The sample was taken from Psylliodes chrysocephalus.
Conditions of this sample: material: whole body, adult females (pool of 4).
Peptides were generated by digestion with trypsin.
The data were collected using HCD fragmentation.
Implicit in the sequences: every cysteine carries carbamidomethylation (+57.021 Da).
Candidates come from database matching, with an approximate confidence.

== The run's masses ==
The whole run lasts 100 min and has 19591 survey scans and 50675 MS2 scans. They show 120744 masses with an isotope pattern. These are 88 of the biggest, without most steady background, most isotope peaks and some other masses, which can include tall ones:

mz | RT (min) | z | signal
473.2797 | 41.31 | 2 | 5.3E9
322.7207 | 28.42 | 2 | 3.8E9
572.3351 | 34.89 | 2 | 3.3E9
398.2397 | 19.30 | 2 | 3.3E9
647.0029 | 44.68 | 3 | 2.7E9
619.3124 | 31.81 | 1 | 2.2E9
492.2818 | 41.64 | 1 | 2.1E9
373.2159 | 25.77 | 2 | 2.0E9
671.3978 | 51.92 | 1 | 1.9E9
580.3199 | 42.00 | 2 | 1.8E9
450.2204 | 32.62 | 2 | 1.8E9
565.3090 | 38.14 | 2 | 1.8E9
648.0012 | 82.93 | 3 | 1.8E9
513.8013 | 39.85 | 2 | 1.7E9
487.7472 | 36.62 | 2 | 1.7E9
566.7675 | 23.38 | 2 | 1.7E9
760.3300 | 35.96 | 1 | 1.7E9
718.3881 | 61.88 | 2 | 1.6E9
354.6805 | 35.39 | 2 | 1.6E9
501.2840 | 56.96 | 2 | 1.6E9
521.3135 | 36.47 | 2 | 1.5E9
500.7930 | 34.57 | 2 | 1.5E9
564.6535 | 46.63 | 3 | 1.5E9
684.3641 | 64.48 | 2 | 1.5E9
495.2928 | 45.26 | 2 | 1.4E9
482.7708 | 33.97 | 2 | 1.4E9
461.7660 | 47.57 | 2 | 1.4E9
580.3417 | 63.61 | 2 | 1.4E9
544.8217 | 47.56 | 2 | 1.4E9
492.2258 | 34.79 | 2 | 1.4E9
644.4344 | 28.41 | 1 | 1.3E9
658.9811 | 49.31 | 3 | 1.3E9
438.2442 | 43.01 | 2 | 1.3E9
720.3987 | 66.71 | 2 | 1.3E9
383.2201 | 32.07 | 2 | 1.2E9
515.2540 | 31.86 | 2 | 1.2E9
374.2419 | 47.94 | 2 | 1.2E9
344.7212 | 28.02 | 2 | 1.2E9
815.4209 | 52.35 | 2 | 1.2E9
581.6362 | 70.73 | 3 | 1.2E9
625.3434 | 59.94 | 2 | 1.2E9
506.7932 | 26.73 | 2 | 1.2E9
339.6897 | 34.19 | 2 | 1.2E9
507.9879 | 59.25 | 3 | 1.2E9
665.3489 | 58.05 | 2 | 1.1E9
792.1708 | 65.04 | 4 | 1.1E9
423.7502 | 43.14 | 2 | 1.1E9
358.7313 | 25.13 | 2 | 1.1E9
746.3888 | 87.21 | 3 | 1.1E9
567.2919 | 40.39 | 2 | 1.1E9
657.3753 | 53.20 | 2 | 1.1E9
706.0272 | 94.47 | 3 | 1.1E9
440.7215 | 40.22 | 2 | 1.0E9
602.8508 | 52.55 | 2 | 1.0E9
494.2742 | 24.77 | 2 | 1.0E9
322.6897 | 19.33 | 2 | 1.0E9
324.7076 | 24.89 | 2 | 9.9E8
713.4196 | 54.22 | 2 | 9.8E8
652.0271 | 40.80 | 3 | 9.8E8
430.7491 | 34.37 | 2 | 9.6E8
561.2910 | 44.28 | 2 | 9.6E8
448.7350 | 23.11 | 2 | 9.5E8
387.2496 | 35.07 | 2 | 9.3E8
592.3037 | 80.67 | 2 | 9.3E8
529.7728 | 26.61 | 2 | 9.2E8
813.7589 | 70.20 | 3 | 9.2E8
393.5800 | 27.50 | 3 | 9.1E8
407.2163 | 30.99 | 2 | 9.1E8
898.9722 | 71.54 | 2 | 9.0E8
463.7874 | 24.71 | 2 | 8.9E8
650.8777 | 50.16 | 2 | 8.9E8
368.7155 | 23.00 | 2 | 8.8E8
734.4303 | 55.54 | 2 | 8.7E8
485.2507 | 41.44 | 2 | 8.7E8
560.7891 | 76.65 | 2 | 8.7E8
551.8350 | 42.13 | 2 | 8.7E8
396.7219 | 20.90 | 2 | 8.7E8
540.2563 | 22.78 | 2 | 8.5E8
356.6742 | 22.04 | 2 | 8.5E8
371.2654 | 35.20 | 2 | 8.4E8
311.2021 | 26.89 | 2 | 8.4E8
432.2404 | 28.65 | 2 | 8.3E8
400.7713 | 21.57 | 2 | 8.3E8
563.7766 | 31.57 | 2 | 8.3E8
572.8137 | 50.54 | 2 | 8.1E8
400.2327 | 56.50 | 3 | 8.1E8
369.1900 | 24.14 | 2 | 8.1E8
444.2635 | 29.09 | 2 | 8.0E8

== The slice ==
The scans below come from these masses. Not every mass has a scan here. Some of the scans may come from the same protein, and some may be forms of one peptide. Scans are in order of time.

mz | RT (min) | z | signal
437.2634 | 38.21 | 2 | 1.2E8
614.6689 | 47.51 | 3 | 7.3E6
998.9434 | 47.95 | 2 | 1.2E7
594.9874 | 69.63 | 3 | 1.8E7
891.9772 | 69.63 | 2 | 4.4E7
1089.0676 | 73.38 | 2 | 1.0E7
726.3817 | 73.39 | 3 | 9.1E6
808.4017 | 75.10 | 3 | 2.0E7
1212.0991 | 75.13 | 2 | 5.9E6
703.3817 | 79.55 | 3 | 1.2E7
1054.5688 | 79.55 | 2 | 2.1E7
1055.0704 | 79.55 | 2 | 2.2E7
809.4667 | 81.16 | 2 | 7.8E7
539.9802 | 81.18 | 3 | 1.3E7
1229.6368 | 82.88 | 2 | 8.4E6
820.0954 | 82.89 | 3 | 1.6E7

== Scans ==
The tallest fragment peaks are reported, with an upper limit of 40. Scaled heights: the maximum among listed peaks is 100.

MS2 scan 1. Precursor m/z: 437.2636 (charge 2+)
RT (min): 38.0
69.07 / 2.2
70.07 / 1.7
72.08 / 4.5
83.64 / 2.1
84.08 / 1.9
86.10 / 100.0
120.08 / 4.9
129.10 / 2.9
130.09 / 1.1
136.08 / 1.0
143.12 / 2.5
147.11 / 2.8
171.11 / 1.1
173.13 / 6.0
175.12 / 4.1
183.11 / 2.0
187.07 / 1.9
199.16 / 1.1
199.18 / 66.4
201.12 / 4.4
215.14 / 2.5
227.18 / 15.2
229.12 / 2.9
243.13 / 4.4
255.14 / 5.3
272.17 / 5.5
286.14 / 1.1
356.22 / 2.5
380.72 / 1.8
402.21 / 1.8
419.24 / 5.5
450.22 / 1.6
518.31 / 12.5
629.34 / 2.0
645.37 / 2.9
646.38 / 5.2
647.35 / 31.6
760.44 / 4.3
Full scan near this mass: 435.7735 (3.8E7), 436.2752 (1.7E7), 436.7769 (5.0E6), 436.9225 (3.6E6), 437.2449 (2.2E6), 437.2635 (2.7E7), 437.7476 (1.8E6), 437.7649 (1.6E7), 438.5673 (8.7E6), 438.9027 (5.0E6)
Possible peptides: {"IIEVFPR": 0.99}
Fragment ions:
- 70.07: imm P
- 72.08: imm V
- 86.10: imm L/I
- 120.08: imm F
- 175.12: y1
- 199.18: a2
- 201.12: int(EV-CO)
- 215.14: int(IE-CO)
- 227.18: b2
- 229.12: int(EV)
- 243.13: int(IE)
- 255.14: y2-NH3
- 272.17: y2
- 356.22: b3
- 380.72: y6²⁺
- 402.21: y3-NH3
- 419.24: y3
- 518.31: y4
- 629.34: y5-H2O
- 647.35: y5
- 760.44: y6

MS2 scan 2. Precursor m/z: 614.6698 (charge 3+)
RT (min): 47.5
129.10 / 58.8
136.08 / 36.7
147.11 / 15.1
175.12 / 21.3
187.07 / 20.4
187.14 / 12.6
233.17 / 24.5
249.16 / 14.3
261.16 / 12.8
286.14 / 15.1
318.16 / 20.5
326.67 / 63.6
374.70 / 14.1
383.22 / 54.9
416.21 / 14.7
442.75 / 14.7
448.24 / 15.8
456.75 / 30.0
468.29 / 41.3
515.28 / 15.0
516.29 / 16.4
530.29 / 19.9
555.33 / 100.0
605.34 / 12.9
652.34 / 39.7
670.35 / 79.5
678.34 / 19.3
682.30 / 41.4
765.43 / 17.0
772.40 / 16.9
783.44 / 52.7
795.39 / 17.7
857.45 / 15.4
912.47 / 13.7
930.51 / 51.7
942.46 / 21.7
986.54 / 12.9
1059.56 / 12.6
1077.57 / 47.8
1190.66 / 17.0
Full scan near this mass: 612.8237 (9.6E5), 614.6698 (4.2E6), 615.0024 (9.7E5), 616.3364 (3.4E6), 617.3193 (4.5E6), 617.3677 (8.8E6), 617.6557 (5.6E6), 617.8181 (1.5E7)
Possible peptides: {"KTADVHLFFIDSPPVR": 0.99}
Fragment ions:
- 175.12: y1
- 187.07: int(AD)
- 233.17: int(LF-CO)
- 261.16: int(LF)
- 286.14: int(ADV)
- 318.16: b6-NH3²⁺
- 326.67: b6²⁺
- 374.70: b7-NH3²⁺
- 383.22: b7²⁺
- 416.21: b4
- 448.24: b8-NH3²⁺
- 456.75: b8²⁺
- 468.29: y4
- 515.28: b5
- 530.29: b9²⁺
- 555.33: y5
- 652.34: b6
- 670.35: y6
- 765.43: b7
- 783.44: y7
- 857.45: y15²⁺
- 930.51: y8
- 1059.56: b9
- 1077.57: y9
- 1190.66: y10

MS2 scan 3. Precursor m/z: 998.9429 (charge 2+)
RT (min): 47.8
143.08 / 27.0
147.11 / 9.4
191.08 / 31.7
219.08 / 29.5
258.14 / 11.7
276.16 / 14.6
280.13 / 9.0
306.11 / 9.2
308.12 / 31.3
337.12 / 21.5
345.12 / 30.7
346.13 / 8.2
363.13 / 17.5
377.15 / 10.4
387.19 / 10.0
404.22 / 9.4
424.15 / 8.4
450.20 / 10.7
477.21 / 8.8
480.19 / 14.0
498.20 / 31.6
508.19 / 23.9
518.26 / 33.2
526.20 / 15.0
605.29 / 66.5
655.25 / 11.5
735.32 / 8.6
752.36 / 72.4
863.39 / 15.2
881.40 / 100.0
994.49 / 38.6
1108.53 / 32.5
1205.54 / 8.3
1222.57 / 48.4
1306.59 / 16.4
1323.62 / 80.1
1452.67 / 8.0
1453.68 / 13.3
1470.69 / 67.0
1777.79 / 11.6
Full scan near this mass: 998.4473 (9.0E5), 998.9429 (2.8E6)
Possible peptides: {"SMSGYFTNNIEFSNQEK with an M+1 precursor": 0.99}
Fragment ions:
- 147.11: y1
- 191.08: a2
- 219.08: b2
- 258.14: y2-H2O
- 276.16: y2
- 306.11: b3
- 308.12: int(SGY)
- 345.12: b4-H2O
- 363.13: b4
- 387.19: y3-NH3
- 404.22: y3
- 477.21: int(FTNN)
- 498.20: a5
- 508.19: b5-H2O
- 518.26: y4
- 526.20: b5
- 605.29: y5
- 655.25: b6-H2O
- 735.32: y6-NH3
- 752.36: y6
- 863.39: y7-H2O
- 881.40: y7
- 994.49: y8
- 1108.53: y9
- 1205.54: y10-NH3
- 1222.57: y10
- 1306.59: y11-NH3
- 1323.62: y11
- 1452.67: y12-H2O
- 1453.68: y12-NH3
- 1470.69: y12
- 1777.79: y15

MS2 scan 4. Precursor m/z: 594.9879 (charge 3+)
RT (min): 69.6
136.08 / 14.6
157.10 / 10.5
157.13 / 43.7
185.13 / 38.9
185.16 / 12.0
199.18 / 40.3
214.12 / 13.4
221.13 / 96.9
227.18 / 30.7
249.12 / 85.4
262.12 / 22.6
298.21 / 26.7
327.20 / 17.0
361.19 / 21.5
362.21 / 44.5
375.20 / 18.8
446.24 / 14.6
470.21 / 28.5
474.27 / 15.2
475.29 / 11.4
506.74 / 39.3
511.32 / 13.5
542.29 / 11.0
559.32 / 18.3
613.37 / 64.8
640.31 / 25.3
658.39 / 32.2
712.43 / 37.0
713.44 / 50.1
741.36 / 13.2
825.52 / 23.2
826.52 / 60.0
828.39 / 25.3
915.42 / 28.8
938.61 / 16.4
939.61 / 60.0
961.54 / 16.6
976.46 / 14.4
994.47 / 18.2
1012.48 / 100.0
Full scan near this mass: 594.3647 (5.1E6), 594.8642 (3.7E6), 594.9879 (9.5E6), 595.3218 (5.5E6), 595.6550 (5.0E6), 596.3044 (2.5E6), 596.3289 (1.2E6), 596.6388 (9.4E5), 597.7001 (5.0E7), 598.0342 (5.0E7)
Possible peptides: {"ALLVNFIPSSTGICYK": 0.99}
Fragment ions:
- 136.08: imm Y
- 157.13: a2
- 185.13: b2
- 298.21: b3
- 327.20: int(LVN)
- 361.19: int(VNF)
- 375.20: int(NFI)
- 470.21: y3
- 474.27: int(LVNF)
- 506.74: y9²⁺
- 511.32: b5
- 640.31: y5
- 658.39: b6
- 741.36: y6
- 828.39: y7
- 915.42: y8
- 994.47: y9-H2O
- 1012.48: y9
Likely co-fragmented peptide: TFLIVPELVR, 2+, precursor 593.86. Ions: b2 249.12, b3 362.21, b4 475.29, y5 613.37, y6 712.43, y7 825.52, y8 938.61

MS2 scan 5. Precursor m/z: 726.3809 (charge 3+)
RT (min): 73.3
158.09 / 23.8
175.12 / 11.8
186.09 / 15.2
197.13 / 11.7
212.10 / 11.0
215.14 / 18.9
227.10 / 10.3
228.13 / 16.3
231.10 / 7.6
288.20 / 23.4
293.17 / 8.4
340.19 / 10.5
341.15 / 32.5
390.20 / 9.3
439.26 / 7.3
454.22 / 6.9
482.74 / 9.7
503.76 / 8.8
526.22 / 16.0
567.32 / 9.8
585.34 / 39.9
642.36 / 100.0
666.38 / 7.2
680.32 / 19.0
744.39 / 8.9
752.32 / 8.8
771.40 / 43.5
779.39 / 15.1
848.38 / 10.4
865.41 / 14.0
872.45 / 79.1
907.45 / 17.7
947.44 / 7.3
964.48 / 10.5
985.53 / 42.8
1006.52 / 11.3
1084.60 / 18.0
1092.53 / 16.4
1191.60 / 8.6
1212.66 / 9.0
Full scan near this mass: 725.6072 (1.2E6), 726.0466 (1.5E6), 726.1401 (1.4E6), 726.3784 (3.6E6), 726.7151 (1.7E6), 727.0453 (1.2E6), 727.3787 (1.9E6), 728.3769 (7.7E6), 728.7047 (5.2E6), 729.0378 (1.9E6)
Possible peptides: {"NAPNEPELVQVLTEGPAEIR with an M+1 precursor": 0.99}
Fragment ions:
- 158.09: a2
- 175.12: y1
- 186.09: b2
- 197.13: int(LT-H2O)
- 212.10: int(PN)
- 215.14: int(LT)
- 227.10: int(EP)
- 228.13: int(VQ)
- 231.10: int(TE)
- 288.20: y2
- 293.17: y5²⁺
- 340.19: int(PEL)
- 341.15: int(PNE)
- 439.26: int(PELV)
- 526.22: b5
- 567.32: y5-H2O
- 585.34: y5
- 642.36: y6
- 666.38: int(PELVQV)
- 680.32: int(PNEPEL)
- 752.32: b7
- 771.40: y7
- 848.38: b8-NH3
- 865.41: b8
- 872.45: y8
- 947.44: b9-NH3
- 964.48: b9
- 985.53: y9
- 1084.60: y10
- 1092.53: b10
- 1191.60: b11
- 1212.66: y11

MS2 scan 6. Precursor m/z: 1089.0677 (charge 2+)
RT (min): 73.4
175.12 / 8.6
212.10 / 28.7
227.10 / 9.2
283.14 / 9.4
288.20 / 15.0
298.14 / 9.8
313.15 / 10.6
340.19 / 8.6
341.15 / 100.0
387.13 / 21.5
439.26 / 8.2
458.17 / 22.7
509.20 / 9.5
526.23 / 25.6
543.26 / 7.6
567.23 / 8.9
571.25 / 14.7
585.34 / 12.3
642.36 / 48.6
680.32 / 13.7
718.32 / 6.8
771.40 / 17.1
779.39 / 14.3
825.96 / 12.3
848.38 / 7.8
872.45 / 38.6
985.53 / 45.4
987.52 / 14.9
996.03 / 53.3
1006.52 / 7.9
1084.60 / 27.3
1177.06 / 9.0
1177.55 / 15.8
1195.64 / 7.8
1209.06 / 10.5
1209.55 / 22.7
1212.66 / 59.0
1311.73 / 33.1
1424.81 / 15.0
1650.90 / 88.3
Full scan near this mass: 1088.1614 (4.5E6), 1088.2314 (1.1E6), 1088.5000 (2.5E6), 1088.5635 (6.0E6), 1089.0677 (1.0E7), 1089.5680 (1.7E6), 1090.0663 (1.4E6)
Possible peptides: {"NAPNEPELVQVLTEGPAEIR with an M+1 precursor": 0.99}
Fragment ions:
- 175.12: y1
- 212.10: int(PN)
- 227.10: int(EP)
- 283.14: b3
- 288.20: y2
- 298.14: int(PAE)
- 340.19: int(PEL)
- 341.15: int(PNE)
- 439.26: int(PELV)
- 509.20: b5-NH3
- 526.23: b5
- 585.34: y5
- 642.36: y6
- 680.32: int(PNEPEL)
- 771.40: y7
- 825.96: y15²⁺
- 848.38: b8-NH3
- 872.45: y8
- 985.53: y9
- 996.03: y18²⁺
- 1084.60: y10
- 1195.64: y11-NH3
- 1212.66: y11
- 1311.73: y12
- 1424.81: y13
- 1650.90: y15

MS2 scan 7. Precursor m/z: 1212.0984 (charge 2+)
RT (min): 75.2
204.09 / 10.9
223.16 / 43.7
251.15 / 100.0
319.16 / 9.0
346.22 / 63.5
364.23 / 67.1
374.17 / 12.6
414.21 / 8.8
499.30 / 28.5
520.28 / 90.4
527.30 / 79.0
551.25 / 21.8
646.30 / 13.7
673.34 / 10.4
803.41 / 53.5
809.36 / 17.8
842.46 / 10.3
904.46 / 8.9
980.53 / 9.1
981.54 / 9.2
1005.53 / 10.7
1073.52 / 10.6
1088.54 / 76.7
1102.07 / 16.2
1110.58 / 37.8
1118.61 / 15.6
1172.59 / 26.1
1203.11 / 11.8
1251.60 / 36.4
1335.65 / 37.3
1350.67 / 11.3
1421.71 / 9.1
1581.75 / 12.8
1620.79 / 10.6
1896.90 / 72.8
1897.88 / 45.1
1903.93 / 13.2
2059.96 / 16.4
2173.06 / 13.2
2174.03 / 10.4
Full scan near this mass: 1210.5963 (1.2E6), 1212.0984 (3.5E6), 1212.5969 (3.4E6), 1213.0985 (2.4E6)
Possible peptides: {"HLLYPAFCAVYPSTPWPFEK": 0.99}
Fragment ions:
- 223.16: a2
- 251.15: b2
- 346.22: b3-H2O
- 364.23: b3
- 374.17: int(PFE)
- 499.30: a4
- 520.28: y4
- 527.30: b4
- 646.30: int(PAFCAV)
- 803.41: y6
- 842.46: b7
- 904.46: y7
- 1073.52: b9
- 1088.54: y9
- 1172.59: b10
- 1251.60: y10
- 1335.65: b11
- 1350.67: y11
- 1421.71: y12
- 1581.75: y13
- 1620.79: b14
- 1896.90: y16
- 1903.93: b16
- 2059.96: y17
- 2173.06: y18

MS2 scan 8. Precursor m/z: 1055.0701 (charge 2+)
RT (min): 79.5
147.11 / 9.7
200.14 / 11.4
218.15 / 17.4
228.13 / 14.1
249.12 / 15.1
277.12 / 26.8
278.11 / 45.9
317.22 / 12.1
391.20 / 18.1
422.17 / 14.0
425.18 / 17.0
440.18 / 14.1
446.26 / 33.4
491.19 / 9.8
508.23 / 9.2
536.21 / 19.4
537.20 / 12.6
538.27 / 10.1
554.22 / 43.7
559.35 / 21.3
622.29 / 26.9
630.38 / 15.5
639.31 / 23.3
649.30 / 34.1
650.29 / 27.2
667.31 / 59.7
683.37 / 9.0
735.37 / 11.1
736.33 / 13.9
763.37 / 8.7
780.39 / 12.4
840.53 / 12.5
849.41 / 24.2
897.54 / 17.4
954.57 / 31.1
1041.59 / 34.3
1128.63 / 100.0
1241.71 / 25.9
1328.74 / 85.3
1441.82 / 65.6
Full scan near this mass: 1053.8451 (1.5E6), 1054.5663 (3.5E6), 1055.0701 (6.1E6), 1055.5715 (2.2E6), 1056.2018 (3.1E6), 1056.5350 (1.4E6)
Possible peptides: {"EFYNIISISSGGPLAIEVAK with an M+1 precursor": 0.99}
Fragment ions:
- 147.11: y1
- 200.14: y2-H2O
- 218.15: y2
- 228.13: int(NI)
- 249.12: a2
- 277.12: b2
- 278.11: int(YN)
- 317.22: y3
- 391.20: int(YNI)
- 422.17: b3-H2O
- 425.18: int(FYN)
- 440.18: b3
- 446.26: y4
- 536.21: b4-H2O
- 537.20: b4-NH3
- 554.22: b4
- 559.35: y5
- 630.38: y6
- 639.31: a5
- 649.30: b5-H2O
- 650.29: b5-NH3
- 667.31: b5
- 763.37: b6-NH3
- 780.39: b6
- 840.53: y8
- 849.41: b7-H2O
- 897.54: y9
- 954.57: y10
- 1041.59: y11
- 1128.63: y12
- 1241.71: y13
- 1328.74: y14
- 1441.82: y15

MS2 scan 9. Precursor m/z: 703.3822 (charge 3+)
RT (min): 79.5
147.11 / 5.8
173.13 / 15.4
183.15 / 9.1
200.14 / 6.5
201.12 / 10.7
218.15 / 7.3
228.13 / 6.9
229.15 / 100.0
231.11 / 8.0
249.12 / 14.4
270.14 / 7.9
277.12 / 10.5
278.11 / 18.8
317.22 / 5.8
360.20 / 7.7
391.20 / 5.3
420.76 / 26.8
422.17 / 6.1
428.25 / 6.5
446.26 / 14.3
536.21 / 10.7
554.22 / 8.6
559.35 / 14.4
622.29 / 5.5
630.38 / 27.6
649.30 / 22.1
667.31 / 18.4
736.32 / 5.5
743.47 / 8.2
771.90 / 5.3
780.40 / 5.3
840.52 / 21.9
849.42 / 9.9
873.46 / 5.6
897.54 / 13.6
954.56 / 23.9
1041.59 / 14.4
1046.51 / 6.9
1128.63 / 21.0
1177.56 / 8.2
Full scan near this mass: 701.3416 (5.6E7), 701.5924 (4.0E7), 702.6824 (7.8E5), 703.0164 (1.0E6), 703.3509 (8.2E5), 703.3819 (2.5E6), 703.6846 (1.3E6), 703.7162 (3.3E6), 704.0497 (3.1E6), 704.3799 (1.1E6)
Possible peptides: {"EFYNIISISSGGPLAIEVAK": 0.99}
Fragment ions:
- 147.11: y1
- 200.14: y2-H2O
- 201.12: y2-NH3
- 218.15: y2
- 228.13: int(NI)
- 249.12: a2
- 277.12: b2
- 278.11: int(YN)
- 317.22: y3
- 420.76: y8²⁺
- 422.17: b3-H2O
- 428.25: y4-H2O
- 446.26: y4
- 536.21: b4-H2O
- 554.22: b4
- 630.38: y6
- 649.30: b5-H2O
- 667.31: b5
- 743.47: y7
- 780.40: b6
- 840.52: y8
- 849.42: b7-H2O
- 897.54: y9
- 954.56: y10
- 1041.59: y11
- 1128.63: y12

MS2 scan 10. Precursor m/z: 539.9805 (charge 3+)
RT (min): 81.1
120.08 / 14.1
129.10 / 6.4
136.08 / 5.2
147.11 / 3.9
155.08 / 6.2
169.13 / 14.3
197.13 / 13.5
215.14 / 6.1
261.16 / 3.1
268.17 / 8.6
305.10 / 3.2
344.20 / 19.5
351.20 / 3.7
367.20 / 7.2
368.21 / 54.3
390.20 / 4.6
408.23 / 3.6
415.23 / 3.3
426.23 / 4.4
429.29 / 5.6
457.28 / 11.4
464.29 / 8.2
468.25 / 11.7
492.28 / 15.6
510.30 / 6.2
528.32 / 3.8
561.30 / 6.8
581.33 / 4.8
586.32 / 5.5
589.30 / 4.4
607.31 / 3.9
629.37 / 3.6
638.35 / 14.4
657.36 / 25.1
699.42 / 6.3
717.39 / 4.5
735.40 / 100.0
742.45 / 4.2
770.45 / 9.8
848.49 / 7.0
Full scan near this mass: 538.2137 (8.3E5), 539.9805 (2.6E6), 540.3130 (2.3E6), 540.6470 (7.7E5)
Possible peptides: {"ELAPVFIIPGLTGYK": 0.99}
Fragment ions:
- 120.08: imm F
- 129.10: y1-H2O
- 136.08: imm Y
- 147.11: y1
- 155.08: int(PG)
- 169.13: int(PV-CO)
- 197.13: int(PV)
- 215.14: a2
- 261.16: int(FI)
- 268.17: int(APV)
- 344.20: int(PVF)
- 367.20: y3
- 368.21: y7²⁺
- 415.23: int(APVF)
- 426.23: int(PGLTG)
- 457.28: int(PVFI)
- 468.25: y4
- 492.28: b5-H2O
- 510.30: b5
- 581.33: y5
- 589.30: int(PGLTGY)
- 629.37: a6
- 638.35: y6
- 657.36: b6
- 717.39: y7-H2O
- 735.40: y7
- 742.45: a7
- 770.45: b7
- 848.49: y8

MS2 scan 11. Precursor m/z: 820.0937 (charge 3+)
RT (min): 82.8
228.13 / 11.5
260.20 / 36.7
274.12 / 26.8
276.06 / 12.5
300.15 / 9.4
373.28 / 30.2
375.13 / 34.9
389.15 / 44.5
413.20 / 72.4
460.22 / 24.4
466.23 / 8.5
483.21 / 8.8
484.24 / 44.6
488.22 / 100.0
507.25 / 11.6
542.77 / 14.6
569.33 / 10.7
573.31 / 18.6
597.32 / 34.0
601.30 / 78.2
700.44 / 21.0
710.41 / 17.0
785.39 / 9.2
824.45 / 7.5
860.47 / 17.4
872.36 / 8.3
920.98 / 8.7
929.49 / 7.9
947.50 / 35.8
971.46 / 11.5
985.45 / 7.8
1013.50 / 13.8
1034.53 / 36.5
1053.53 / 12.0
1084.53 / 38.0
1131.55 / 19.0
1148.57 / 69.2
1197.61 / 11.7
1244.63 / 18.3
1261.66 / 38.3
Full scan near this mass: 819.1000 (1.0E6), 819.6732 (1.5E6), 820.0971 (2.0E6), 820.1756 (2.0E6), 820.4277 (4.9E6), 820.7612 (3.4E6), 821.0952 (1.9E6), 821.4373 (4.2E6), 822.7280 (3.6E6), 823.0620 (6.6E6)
Possible peptides: {"ICDVIPSLDAILNSSCNNVILK": 0.99}
Fragment ions:
- 228.13: int(LN)
- 260.20: y2
- 274.12: b2
- 276.06: int(CD)
- 300.15: int(LDA)
- 373.28: y3
- 375.13: int(CDV)
- 389.15: b3
- 413.20: int(PSLD)
- 460.22: a4
- 484.24: int(PSLDA)
- 488.22: b4
- 573.31: a5
- 597.32: int(PSLDAI)
- 601.30: b5
- 700.44: y6
- 785.39: b7
- 860.47: y7
- 920.98: y17-NH3²⁺
- 929.49: y17²⁺
- 947.50: y8
- 1013.50: b9
- 1034.53: y9
- 1084.53: b10
- 1131.55: y10-NH3
- 1148.57: y10
- 1197.61: b11
- 1244.63: y11-NH3
- 1261.66: y11

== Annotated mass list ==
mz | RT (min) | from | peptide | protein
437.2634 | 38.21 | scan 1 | IIEVFPR | Uncharacterized protein (A0A9P0GMS7)
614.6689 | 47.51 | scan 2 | KTADVHLFFIDSPPVR | Uncharacterized protein (A0A9P0GMS7)
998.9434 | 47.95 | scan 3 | SMSGYFTNNIEFSNQEK with an M+1 precursor | Uncharacterized protein (A0A9P0GMS7)
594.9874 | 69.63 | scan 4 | ALLVNFIPSSTGICYK | Uncharacterized protein (A0A9P0GMS7)
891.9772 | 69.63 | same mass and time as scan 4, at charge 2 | ALLVNFIPSSTGICYK | Uncharacterized protein (A0A9P0GMS7)
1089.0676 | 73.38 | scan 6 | NAPNEPELVQVLTEGPAEIR with an M+1 precursor | Uncharacterized protein (A0A9P0GMS7)
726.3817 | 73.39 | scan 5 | NAPNEPELVQVLTEGPAEIR with an M+1 precursor | Uncharacterized protein (A0A9P0GMS7)
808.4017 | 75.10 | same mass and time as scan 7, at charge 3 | HLLYPAFCAVYPSTPWPFEK | Uncharacterized protein (A0A9P0GMS7)
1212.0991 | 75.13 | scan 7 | HLLYPAFCAVYPSTPWPFEK | Uncharacterized protein (A0A9P0GMS7)
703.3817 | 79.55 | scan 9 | EFYNIISISSGGPLAIEVAK | Uncharacterized protein (A0A9P0GMS7)
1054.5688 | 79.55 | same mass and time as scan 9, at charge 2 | EFYNIISISSGGPLAIEVAK | Uncharacterized protein (A0A9P0GMS7)
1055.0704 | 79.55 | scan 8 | EFYNIISISSGGPLAIEVAK with an M+1 precursor | Uncharacterized protein (A0A9P0GMS7)
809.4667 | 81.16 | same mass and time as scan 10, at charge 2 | ELAPVFIIPGLTGYK | Uncharacterized protein (A0A9P0GMS7)
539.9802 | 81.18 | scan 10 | ELAPVFIIPGLTGYK | Uncharacterized protein (A0A9P0GMS7)
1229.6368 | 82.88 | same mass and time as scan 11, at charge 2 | ICDVIPSLDAILNSSCNNVILK | Uncharacterized protein (A0A9P0GMS7)
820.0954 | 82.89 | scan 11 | ICDVIPSLDAILNSSCNNVILK | Uncharacterized protein (A0A9P0GMS7)

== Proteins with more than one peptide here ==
- Scans 1, 2, 3, 4, 5, 6, 7, 8, 9, 10 and 11: 9 peptides of Uncharacterized protein (PSYICH_LOCUS14928, A0A9P0GMS7). These scans cover residues 1782-1797, 1799-1837, 1872-1906, 1914-1933, 1942-1968 and 1973-1988 of its 2132 residues.